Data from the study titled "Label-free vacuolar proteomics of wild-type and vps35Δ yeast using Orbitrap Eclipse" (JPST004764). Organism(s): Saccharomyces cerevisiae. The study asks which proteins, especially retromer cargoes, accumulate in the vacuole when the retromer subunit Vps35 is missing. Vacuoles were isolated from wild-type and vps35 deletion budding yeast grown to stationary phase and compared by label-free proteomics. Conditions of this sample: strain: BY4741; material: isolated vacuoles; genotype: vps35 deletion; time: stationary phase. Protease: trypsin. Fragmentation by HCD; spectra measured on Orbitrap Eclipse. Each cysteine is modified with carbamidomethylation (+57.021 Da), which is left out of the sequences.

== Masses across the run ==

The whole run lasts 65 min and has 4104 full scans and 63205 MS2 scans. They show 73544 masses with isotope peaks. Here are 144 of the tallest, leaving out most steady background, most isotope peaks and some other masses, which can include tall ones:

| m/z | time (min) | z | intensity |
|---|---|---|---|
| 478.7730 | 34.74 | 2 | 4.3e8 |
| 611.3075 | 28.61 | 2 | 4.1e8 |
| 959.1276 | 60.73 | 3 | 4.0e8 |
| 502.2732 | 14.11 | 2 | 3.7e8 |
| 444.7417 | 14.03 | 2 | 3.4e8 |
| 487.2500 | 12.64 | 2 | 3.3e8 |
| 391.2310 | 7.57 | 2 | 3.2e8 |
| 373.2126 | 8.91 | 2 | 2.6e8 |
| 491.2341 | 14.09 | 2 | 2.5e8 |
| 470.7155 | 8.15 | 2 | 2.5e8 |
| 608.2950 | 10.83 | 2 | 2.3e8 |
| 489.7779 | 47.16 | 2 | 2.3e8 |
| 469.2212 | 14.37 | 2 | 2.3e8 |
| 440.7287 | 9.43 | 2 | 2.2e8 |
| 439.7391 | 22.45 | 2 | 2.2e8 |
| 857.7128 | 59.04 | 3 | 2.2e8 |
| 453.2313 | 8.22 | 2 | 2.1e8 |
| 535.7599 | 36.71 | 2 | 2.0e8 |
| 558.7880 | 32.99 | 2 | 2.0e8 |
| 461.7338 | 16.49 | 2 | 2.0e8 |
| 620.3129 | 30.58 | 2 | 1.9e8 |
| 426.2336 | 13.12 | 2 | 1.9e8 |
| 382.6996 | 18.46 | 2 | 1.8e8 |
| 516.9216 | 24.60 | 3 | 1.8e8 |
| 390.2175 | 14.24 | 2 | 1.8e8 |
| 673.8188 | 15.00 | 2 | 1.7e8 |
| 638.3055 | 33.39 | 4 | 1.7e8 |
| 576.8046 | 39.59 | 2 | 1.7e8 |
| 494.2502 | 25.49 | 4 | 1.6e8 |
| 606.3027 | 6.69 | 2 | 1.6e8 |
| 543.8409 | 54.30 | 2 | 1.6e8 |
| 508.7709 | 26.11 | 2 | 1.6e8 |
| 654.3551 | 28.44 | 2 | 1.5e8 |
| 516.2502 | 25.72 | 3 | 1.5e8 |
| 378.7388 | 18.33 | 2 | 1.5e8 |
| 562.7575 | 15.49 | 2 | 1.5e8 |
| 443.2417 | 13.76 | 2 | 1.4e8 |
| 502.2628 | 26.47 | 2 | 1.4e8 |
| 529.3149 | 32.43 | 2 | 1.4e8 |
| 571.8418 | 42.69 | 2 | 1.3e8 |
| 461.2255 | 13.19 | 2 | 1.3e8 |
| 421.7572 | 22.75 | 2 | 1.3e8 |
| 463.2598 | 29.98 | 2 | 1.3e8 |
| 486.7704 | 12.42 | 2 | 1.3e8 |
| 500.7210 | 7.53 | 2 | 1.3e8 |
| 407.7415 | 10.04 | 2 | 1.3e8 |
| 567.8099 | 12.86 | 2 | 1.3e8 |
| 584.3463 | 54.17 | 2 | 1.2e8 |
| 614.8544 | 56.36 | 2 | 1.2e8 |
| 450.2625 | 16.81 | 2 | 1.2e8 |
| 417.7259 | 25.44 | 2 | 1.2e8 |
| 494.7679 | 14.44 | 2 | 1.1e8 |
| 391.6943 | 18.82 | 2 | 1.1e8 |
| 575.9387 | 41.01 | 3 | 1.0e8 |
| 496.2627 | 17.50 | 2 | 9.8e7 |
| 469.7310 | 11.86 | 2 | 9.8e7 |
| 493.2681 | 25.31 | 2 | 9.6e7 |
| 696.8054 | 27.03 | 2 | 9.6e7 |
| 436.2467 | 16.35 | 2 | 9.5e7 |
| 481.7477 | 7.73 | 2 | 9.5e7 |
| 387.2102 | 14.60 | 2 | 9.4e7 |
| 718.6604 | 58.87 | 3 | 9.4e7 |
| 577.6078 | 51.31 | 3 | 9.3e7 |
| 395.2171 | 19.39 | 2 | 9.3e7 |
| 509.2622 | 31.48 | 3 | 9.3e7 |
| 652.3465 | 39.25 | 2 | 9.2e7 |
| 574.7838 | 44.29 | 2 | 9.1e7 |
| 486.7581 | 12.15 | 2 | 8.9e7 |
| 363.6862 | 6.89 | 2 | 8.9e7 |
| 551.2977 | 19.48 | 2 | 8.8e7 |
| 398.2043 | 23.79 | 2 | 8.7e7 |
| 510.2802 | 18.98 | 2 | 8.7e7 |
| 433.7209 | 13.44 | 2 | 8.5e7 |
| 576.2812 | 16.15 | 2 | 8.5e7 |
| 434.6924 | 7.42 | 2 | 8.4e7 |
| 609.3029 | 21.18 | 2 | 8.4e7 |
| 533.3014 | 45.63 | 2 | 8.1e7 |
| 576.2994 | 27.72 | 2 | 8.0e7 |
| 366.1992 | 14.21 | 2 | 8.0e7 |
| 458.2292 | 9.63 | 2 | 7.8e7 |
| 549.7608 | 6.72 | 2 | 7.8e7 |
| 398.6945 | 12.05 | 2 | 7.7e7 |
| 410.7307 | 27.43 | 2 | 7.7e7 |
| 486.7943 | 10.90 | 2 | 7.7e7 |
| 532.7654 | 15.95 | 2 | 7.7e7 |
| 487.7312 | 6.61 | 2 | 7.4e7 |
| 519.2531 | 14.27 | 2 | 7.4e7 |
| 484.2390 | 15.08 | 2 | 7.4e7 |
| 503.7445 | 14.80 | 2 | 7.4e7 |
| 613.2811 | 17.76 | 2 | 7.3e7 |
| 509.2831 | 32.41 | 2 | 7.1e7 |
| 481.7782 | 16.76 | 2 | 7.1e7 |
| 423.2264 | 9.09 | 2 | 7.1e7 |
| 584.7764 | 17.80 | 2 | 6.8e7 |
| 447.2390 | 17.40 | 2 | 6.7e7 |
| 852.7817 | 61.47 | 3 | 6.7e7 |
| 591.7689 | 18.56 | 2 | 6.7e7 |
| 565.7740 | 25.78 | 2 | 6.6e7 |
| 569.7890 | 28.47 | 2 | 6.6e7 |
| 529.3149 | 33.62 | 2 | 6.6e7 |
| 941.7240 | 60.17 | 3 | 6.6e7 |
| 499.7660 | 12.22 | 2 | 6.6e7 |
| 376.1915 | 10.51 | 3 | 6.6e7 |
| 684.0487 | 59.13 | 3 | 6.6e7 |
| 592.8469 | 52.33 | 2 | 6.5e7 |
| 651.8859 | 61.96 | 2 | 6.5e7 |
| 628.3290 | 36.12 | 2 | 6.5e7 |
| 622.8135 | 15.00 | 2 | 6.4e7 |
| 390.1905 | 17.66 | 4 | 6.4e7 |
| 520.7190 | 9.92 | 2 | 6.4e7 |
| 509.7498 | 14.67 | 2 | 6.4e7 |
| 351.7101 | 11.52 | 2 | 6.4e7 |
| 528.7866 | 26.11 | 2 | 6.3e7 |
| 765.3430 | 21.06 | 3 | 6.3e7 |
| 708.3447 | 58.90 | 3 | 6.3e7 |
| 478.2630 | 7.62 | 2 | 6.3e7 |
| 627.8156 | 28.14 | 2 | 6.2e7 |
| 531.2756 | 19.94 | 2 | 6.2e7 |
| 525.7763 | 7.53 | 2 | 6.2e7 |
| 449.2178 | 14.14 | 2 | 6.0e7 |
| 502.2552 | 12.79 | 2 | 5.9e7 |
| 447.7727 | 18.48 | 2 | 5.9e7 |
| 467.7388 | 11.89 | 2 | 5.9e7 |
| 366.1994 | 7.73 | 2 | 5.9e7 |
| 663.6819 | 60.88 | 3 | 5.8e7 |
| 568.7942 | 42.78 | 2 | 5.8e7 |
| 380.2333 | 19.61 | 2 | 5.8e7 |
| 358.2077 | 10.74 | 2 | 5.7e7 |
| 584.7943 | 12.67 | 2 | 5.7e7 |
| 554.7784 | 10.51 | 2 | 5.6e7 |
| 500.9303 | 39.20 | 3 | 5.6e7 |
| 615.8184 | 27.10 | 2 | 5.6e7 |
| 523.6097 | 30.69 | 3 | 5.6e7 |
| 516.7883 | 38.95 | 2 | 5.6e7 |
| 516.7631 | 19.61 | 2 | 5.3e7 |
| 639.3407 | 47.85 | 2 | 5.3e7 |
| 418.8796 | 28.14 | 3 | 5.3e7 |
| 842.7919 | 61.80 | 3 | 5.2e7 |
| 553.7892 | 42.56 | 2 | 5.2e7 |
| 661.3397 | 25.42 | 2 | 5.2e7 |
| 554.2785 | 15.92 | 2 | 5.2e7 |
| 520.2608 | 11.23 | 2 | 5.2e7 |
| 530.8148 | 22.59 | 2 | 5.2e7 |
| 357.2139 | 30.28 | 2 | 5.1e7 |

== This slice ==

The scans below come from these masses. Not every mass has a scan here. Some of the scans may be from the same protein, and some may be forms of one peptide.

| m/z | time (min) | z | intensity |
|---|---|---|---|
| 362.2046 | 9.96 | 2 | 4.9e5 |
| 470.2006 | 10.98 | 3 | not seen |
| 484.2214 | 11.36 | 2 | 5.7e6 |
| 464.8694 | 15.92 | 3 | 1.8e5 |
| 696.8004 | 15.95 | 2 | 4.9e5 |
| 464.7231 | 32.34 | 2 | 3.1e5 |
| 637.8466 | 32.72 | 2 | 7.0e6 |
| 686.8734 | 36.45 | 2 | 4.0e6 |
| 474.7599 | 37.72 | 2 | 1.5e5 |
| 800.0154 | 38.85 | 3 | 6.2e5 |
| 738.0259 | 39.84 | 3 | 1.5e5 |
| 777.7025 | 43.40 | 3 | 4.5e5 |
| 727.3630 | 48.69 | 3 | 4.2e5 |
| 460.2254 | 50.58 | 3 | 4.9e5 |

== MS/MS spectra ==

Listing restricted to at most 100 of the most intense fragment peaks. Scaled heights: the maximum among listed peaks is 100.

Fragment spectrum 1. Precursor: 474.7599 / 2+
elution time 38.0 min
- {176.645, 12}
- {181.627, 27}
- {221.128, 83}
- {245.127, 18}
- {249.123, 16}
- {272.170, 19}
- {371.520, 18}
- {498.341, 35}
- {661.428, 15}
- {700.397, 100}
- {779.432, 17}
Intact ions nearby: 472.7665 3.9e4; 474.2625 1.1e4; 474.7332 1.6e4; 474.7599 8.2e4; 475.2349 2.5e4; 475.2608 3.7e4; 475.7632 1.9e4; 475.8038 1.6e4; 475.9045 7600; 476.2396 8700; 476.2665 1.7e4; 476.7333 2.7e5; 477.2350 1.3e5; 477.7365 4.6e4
Putative peptide: TFSDILPR
Reliability: very likely
Protein: Uncharacterized protein YOR385W (YOR385W, Q08909)
What each peak is: 221.128 a2+; 249.123 b2+; 272.170 y2+; 498.341 y4+; 700.397 y6+

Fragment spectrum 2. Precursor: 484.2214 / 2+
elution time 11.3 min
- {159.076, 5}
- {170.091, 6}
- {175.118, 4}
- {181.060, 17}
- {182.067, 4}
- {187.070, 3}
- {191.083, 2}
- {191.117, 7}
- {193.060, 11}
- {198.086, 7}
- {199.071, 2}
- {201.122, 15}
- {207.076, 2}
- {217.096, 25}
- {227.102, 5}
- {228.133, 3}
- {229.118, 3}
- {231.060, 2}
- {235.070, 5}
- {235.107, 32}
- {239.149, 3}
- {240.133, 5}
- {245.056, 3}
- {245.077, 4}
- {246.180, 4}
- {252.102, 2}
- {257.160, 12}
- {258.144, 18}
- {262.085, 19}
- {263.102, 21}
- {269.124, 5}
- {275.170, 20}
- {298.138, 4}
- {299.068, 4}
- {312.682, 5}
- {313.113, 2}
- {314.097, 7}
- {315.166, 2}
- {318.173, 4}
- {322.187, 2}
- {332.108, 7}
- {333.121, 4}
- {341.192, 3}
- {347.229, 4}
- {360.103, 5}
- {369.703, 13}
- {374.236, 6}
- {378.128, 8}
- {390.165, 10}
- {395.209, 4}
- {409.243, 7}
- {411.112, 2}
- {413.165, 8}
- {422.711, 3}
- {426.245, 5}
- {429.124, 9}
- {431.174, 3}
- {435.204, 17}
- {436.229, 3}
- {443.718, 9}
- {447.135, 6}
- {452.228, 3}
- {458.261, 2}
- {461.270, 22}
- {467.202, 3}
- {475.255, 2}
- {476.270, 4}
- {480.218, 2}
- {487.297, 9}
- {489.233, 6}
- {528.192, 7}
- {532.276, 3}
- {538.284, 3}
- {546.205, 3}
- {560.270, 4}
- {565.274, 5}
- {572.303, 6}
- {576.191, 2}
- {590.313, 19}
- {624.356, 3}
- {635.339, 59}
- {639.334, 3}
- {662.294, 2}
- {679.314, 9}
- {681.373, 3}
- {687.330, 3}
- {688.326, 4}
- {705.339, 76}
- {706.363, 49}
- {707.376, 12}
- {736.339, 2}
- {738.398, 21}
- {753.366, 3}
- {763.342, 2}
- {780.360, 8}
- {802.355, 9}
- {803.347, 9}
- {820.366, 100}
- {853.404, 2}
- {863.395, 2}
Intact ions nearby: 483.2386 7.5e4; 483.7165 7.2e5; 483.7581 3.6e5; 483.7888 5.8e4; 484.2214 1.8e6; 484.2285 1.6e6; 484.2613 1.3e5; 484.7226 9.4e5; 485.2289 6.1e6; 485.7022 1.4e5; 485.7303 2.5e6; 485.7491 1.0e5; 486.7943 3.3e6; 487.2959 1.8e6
Putative peptide: FDDESVQK
Reliability: near certain
Protein: Ribosome-associated molecular chaperone SSB2 (SSB2, P40150) (or a close relative)
What each peak is: 235.107 a2+; 257.160 y2-H2O+; 258.144 y2-NH3+; 263.102 b2+; 275.170 y2+; 314.097 internal DES-H2O; 315.166 internal SVQ; 332.108 internal DES; 360.103 internal DDE; 374.236 y3+; 378.128 b3+; 431.174 internal DESV; 447.135 internal DDES; 461.270 y4+; 572.303 y5-H2O+; 576.191 b5-H2O+; 590.313 y5+; 687.330 y6-H2O+; 705.339 y6+; 802.355 y7-H2O+; 820.366 y7+
Likely co-fragmented peptide: NM[+15.9949]APEYVK, 2+, precursor 484.23. Ions: 246.180 y2+; 262.085 b2+; 333.121 b3+; 409.243 y3+; 538.284 y4+; 635.339 y5+; 853.404 y7+

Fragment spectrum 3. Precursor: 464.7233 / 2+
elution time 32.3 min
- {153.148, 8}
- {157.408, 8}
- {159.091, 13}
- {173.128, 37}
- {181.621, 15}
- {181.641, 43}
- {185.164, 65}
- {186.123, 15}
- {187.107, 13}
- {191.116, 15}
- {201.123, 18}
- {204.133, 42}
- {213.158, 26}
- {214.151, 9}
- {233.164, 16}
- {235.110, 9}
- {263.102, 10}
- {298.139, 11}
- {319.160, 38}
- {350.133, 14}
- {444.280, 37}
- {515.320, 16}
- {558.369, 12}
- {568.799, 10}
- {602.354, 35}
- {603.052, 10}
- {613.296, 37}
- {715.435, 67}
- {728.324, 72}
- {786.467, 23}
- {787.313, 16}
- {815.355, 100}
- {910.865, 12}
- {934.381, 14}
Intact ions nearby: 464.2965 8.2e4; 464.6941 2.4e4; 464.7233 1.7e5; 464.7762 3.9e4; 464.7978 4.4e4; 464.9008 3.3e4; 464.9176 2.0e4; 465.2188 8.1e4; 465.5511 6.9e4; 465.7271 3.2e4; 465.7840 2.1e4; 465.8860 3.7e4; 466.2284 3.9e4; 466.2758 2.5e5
Putative peptide: LSDFFDGK
Reliability: near certain
Protein: Ribosome-associated molecular chaperone SSB2 (SSB2, P40150) (or a close relative)
What each peak is: 173.128 a2+; 186.123 y2-H2O+; 187.107 y2-NH3+; 201.123 b2+; 204.133 y2+; 263.102 internal DF; 298.139 b3-H2O+; 319.160 y3+; 350.133 internal SDF; 613.296 y5+; 728.324 y6+; 815.355 y7+

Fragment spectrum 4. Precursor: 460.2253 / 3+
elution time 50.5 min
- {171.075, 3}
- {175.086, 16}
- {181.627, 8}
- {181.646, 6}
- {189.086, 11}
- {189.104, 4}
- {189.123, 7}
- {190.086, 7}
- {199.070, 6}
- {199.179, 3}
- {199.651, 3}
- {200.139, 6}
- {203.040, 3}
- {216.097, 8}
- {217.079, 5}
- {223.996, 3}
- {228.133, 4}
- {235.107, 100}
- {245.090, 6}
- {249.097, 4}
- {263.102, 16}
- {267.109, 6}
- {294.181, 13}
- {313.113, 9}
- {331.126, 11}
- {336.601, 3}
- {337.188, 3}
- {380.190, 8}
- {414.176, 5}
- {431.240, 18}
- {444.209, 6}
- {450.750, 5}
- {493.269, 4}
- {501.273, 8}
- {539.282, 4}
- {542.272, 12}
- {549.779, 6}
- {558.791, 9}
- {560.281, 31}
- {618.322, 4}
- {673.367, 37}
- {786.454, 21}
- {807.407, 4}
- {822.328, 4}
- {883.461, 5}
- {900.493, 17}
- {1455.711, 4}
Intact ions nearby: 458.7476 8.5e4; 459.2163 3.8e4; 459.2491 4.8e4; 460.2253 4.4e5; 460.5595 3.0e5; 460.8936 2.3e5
Putative peptide: DFDTNLLEHFK
Reliability: near certain
Protein: Ribosome-associated molecular chaperone SSB2 (SSB2, P40150) (or a close relative)
What each peak is: 200.139 internal NL-CO; 216.097 internal TN; 228.133 internal NL; 235.107 a2+; 245.090 b2-H2O+; 249.097 internal EH-H2O; 263.102 b2+; 267.109 internal EH; 294.181 y2+; 313.113 internal DTN-H2O; 331.126 internal DTN; 337.188 y5++; 380.190 internal LEH; 414.176 internal EHF; 431.240 y3+; 444.209 internal DTNL; 450.750 y7++; 501.273 y8++; 542.272 y4-H2O+; 549.779 y9-H2O++; 558.791 y9++; 560.281 y4+; 673.367 y5+; 786.454 y6+; 883.461 y7-NH3+; 900.493 y7+

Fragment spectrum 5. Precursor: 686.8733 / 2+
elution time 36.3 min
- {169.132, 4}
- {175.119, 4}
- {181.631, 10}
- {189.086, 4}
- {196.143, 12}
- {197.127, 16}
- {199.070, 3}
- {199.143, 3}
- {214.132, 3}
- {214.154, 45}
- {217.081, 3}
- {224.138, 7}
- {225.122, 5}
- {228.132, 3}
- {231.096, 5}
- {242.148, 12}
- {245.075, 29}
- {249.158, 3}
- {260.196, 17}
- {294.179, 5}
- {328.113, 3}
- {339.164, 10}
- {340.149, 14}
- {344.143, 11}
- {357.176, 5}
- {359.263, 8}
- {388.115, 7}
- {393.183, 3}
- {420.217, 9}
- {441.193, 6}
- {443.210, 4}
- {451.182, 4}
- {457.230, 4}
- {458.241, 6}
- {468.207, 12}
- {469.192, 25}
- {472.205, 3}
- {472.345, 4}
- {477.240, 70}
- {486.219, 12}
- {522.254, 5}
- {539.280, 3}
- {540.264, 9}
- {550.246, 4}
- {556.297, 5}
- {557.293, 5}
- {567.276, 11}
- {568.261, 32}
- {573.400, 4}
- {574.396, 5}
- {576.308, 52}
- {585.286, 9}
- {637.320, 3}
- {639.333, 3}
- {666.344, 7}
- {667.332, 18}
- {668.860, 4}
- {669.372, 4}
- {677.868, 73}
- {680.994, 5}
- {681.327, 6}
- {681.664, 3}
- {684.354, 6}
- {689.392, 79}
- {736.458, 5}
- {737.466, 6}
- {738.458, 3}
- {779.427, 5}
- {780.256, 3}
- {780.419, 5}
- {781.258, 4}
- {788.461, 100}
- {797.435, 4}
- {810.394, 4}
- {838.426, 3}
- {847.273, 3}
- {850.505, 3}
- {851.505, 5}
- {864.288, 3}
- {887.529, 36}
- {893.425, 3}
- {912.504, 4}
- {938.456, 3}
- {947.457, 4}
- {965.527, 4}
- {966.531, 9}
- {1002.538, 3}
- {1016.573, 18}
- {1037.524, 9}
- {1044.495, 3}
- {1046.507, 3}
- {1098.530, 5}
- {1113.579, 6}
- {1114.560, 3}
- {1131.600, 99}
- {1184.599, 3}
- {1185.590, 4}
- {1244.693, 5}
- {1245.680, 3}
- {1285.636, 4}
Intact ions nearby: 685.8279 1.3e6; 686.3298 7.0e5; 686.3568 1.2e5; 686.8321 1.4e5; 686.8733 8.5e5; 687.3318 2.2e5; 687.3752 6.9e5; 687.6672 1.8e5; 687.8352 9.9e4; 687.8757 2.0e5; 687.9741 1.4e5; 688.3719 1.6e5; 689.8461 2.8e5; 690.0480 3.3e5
Putative peptide: QIDEVVLVGGSTR
Reliability: near certain
Protein: Ribosome-associated molecular chaperone SSB2 (SSB2, P40150) (or a close relative)
What each peak is: 175.119 y1+; 189.086 internal ST; 199.143 internal VV; 214.154 a2+; 217.081 internal DE-CO; 224.138 b2-H2O+; 225.122 b2-NH3+; 242.148 b2+; 245.075 internal DE; 339.164 b3-H2O+; 340.149 b3-NH3+; 344.143 internal DEV; 357.176 b3+; 420.217 y4+; 443.210 internal DEVV; 457.230 internal IDEV; 468.207 b4-H2O+; 469.192 b4-NH3+; 477.240 y5+; 486.219 b4+; 557.293 y11-H2O++; 567.276 b5-H2O+; 568.261 b5-NH3+; 576.308 y6+; 585.286 b5+; 666.344 b6-H2O+; 667.332 b6-NH3+; 677.868 parent-H2O++; 684.354 b6+; 689.392 y7+; 779.427 b7-H2O+; 780.419 b7-NH3+; 788.461 y8+; 797.435 b7+; 887.529 y9+; 1016.573 y10+; 1113.579 y11-H2O+; 1131.600 y11+

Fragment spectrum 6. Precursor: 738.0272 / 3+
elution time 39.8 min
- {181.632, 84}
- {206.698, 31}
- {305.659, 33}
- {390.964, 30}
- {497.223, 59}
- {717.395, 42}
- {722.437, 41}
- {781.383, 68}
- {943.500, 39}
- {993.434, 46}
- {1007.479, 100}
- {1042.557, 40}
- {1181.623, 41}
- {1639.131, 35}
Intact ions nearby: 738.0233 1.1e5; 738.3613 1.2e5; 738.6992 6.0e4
Putative peptide: NHHM[+15.9949]ASIWIVPEPGYAVM[+15.9949]K
Reliability: toss-up
Protein: Ectonucleotide pyrophosphatase/phosphodiesterase 1 (NPP1, P25353), if the peptide is right
What each peak is: 497.223 b8++; 717.395 y7-CH4SO+; 781.383 y7+; 993.434 b8+; 1007.479 y9+; 1042.557 y10-CH4SO+

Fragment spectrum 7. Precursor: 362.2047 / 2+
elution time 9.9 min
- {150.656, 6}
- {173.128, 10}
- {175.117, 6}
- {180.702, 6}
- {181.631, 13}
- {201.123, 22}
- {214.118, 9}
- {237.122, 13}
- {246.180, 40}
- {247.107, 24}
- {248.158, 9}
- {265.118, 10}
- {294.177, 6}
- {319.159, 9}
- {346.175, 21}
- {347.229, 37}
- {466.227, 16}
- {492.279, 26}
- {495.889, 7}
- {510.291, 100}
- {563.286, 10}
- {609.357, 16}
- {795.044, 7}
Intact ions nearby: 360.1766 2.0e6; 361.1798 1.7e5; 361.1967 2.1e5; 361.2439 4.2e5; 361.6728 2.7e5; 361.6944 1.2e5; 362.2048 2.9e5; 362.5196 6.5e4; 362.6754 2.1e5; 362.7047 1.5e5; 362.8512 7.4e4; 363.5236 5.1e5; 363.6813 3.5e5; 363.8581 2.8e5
Putative peptide: GGVYTVK
Reliability: very likely
Protein: Ribosome-associated molecular chaperone SSB2 (SSB2, P40150) (or a close relative)
What each peak is: 173.128 internal TV-CO; 201.123 internal TV; 214.118 b3+; 237.122 internal YT-CO; 246.180 y2+; 247.107 internal YT-H2O; 265.118 internal YT; 347.229 y3+; 492.279 y4-H2O+; 510.291 y4+; 609.357 y5+

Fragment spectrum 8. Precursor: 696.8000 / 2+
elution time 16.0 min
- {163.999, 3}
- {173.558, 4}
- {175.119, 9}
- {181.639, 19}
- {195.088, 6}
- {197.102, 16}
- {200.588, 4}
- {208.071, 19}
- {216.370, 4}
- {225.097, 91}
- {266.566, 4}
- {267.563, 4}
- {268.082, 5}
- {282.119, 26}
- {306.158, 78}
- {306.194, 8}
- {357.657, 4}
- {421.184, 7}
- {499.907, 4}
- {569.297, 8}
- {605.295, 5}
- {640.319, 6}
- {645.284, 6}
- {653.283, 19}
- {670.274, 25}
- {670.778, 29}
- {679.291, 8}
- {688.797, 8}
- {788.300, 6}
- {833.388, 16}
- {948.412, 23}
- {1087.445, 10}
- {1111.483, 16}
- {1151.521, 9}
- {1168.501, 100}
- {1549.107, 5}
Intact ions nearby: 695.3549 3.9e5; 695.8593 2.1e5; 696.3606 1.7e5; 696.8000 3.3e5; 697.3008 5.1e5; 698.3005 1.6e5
Putative peptide: SHGYDNNAIDMR
Reliability: near certain
Protein: Ectonucleotide pyrophosphatase/phosphodiesterase 1 (NPP1, P25353)
What each peak is: 175.119 y1+; 195.088 internal HG; 197.102 a2+; 225.097 b2+; 282.119 b3+; 306.158 y2+; 421.184 y3+; 653.283 y11++; 788.300 b7+; 833.388 y7+; 948.412 y8+; 1087.445 b10+; 1111.483 y9+; 1168.501 y10+

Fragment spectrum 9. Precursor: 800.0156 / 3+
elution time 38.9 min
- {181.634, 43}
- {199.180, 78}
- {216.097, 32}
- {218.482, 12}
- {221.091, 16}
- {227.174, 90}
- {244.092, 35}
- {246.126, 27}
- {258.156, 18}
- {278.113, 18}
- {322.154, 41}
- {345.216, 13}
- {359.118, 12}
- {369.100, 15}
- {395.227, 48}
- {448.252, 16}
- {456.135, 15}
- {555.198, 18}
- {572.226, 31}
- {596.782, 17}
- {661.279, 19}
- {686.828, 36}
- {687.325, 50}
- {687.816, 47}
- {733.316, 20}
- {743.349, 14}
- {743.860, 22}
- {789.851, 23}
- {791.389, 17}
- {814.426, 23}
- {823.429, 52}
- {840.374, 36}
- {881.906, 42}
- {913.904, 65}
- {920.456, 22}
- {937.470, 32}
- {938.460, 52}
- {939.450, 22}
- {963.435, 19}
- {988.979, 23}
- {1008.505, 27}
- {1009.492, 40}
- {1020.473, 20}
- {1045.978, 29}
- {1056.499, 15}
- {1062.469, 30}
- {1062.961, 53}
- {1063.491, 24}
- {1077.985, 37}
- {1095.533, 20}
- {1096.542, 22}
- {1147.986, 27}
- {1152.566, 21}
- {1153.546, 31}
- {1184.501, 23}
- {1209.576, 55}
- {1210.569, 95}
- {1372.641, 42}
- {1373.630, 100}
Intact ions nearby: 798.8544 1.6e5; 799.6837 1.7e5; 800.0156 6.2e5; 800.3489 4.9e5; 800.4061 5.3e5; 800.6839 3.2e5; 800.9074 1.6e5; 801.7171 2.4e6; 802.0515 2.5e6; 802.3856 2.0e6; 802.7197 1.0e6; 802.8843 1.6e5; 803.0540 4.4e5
Putative peptide: NEDNVFTIGSHGYDNNAIDM[+15.9949]R
Reliability: near certain
Protein: Ectonucleotide pyrophosphatase/phosphodiesterase 1 (NPP1, P25353)
What each peak is: 216.097 a2+; 244.092 b2+; 258.156 y2-CH4SO+; 322.154 y2+; 359.118 b3+; 456.135 b4-NH3+; 555.198 b5-NH3+; 572.226 b5+; 661.279 y11++; 733.316 y13++; 789.851 y14++; 840.374 y15++; 881.906 y16-CH4SO++; 913.904 y16++; 963.435 y17++; 1020.473 y18++; 1045.978 y19-CH4SO++; 1077.985 y19++; 1184.501 y10+

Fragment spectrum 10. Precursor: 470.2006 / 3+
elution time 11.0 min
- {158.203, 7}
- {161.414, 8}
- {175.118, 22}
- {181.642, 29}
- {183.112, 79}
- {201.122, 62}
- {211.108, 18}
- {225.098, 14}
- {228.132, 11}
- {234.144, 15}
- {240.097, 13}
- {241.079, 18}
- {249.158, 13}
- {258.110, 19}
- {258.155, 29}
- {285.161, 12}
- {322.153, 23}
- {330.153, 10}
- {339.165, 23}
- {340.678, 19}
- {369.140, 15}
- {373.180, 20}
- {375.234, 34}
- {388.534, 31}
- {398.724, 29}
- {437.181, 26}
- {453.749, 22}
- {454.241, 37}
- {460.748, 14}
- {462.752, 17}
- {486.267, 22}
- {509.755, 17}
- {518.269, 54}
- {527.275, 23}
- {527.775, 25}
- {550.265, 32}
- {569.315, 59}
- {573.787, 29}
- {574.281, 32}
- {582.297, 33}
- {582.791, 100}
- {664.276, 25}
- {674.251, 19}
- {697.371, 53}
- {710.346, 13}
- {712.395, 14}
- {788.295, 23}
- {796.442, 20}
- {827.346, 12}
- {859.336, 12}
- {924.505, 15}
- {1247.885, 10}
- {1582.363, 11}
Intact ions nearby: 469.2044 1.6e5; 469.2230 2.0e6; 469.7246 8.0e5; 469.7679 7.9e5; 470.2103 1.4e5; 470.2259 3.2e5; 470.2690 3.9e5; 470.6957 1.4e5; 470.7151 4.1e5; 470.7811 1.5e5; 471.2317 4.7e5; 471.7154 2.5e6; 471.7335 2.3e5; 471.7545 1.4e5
Compared with scan 8, the neutral mass is about 15.99 Da heavier. Shared peaks include scan 8's b2+, b7+ and y1+. Shifted by that mass: that scan's y2+ to 322.153, y3+ to 437.181.
Putative peptide: SHGYDNNAIDM[+15.9949]R
Reliability: very likely
Protein: Ectonucleotide pyrophosphatase/phosphodiesterase 1 (NPP1, P25353)
What each peak is: 175.118 y1+; 225.098 b2+; 258.155 y2-CH4SO+; 322.153 y2+; 373.180 y3-CH4SO+; 437.181 y3+; 486.267 y4-CH4SO+; 550.265 y4+; 674.251 b6+; 788.295 b7+; 859.336 b8+

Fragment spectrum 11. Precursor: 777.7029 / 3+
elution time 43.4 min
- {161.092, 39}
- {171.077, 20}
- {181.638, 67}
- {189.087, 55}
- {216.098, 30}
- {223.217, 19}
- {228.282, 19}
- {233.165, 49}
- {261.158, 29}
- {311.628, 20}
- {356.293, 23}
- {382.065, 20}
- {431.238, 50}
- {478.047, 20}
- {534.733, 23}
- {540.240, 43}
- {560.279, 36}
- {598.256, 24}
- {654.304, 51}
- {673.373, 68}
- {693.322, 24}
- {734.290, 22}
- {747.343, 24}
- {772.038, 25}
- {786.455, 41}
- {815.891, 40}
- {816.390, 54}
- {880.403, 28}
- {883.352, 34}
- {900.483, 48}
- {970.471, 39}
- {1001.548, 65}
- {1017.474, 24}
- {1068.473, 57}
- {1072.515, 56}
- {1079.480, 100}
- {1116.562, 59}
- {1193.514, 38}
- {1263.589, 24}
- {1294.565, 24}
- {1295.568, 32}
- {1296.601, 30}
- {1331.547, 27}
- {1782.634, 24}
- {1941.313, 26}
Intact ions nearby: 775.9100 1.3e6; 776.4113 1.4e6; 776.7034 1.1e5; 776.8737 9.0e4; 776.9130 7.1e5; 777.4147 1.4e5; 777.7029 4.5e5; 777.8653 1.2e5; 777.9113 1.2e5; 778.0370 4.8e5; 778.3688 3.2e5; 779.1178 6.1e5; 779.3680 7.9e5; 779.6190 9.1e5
Relative to scan 4, this peptide measures about 952.43 Da heavier. Shared peaks include that scan's y3+, y4+, y5+, y6+ and y7+.
Putative peptide: TSGNTHLGGQDFDTNLLEHFK
Reliability: near certain
Protein: Ribosome-associated molecular chaperone SSB2 (SSB2, P40150) (or a close relative)
What each peak is: 161.092 a2+; 171.077 b2-H2O+; 189.087 b2+; 431.238 y3+; 534.733 b11++; 560.279 y4+; 598.256 b6+; 673.373 y5+; 693.322 b7-H2O+; 772.038 parent-NH3+++; 786.455 y6+; 900.483 y7+; 1001.548 y8+; 1068.473 b11+; 1116.562 y9+

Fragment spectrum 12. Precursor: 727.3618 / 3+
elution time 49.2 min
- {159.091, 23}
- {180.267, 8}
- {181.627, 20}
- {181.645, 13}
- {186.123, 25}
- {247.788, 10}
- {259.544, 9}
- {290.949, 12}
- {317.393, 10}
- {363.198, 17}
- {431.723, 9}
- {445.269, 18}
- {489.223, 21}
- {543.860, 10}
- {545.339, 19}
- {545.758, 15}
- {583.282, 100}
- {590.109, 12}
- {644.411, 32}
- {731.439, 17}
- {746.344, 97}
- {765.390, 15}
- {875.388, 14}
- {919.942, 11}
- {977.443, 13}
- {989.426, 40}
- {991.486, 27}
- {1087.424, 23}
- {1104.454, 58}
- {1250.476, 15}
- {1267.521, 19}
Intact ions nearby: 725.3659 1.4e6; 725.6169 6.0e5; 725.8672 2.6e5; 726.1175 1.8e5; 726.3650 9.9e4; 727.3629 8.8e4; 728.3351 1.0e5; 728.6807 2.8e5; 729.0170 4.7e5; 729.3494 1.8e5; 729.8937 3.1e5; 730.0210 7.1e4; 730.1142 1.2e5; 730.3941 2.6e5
Putative peptide: NHHMASIWIVPEPGYAVMK
Reliability: toss-up
Protein: Ectonucleotide pyrophosphatase/phosphodiesterase 1 (NPP1, P25353), if the peptide is right
What each peak is: 159.091 imm. W; 489.223 b8++; 545.758 b9++; 765.390 y7+; 977.443 b8+; 991.486 y9+

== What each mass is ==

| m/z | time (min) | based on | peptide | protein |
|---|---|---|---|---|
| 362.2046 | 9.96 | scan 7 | GGVYTVK | SSB2 (or a close relative) |
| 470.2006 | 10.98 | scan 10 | SHGYDNNAIDM[+15.9949]R | NPP1 |
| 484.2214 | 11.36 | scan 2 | FDDESVQK | SSB2 (or a close relative) |
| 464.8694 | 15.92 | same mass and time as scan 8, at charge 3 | SHGYDNNAIDMR | NPP1 |
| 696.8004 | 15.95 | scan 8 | SHGYDNNAIDMR | NPP1 |
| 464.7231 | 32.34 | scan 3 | LSDFFDGK | SSB2 (or a close relative) |
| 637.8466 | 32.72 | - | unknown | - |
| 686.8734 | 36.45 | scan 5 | QIDEVVLVGGSTR | SSB2 (or a close relative) |
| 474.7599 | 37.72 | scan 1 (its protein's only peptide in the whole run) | TFSDILPR | YOR385W (rests on one peptide) |
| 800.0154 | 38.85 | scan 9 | NEDNVFTIGSHGYDNNAIDM[+15.9949]R | NPP1 |
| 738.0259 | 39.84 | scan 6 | NHHM[+15.9949]ASIWIVPEPGYAVM[+15.9949]K (uncertain) | NPP1, if the peptide is right |
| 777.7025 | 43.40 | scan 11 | TSGNTHLGGQDFDTNLLEHFK | SSB2 (or a close relative) |
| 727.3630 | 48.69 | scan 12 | NHHMASIWIVPEPGYAVMK (uncertain) | NPP1, if the peptide is right |
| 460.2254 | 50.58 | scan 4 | DFDTNLLEHFK | SSB2 (or a close relative) |

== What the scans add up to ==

- Scans 2, 3, 4, 5, 7 and 11: 6 peptides of Ribosome-associated molecular chaperone SSB2 (SSB2, P40150). These scans cover residues 80-87, 217-223, 225-245, 333-345 and 353-360 of its 613 residues. Each could also come from a close relative.
- Scans 8, 9 and 10: 2 peptides of Ectonucleotide pyrophosphatase/phosphodiesterase 1 (NPP1, P25353). These scans cover residues 532-552 of its 742 residues. Scans 6 and 12 may belong here too.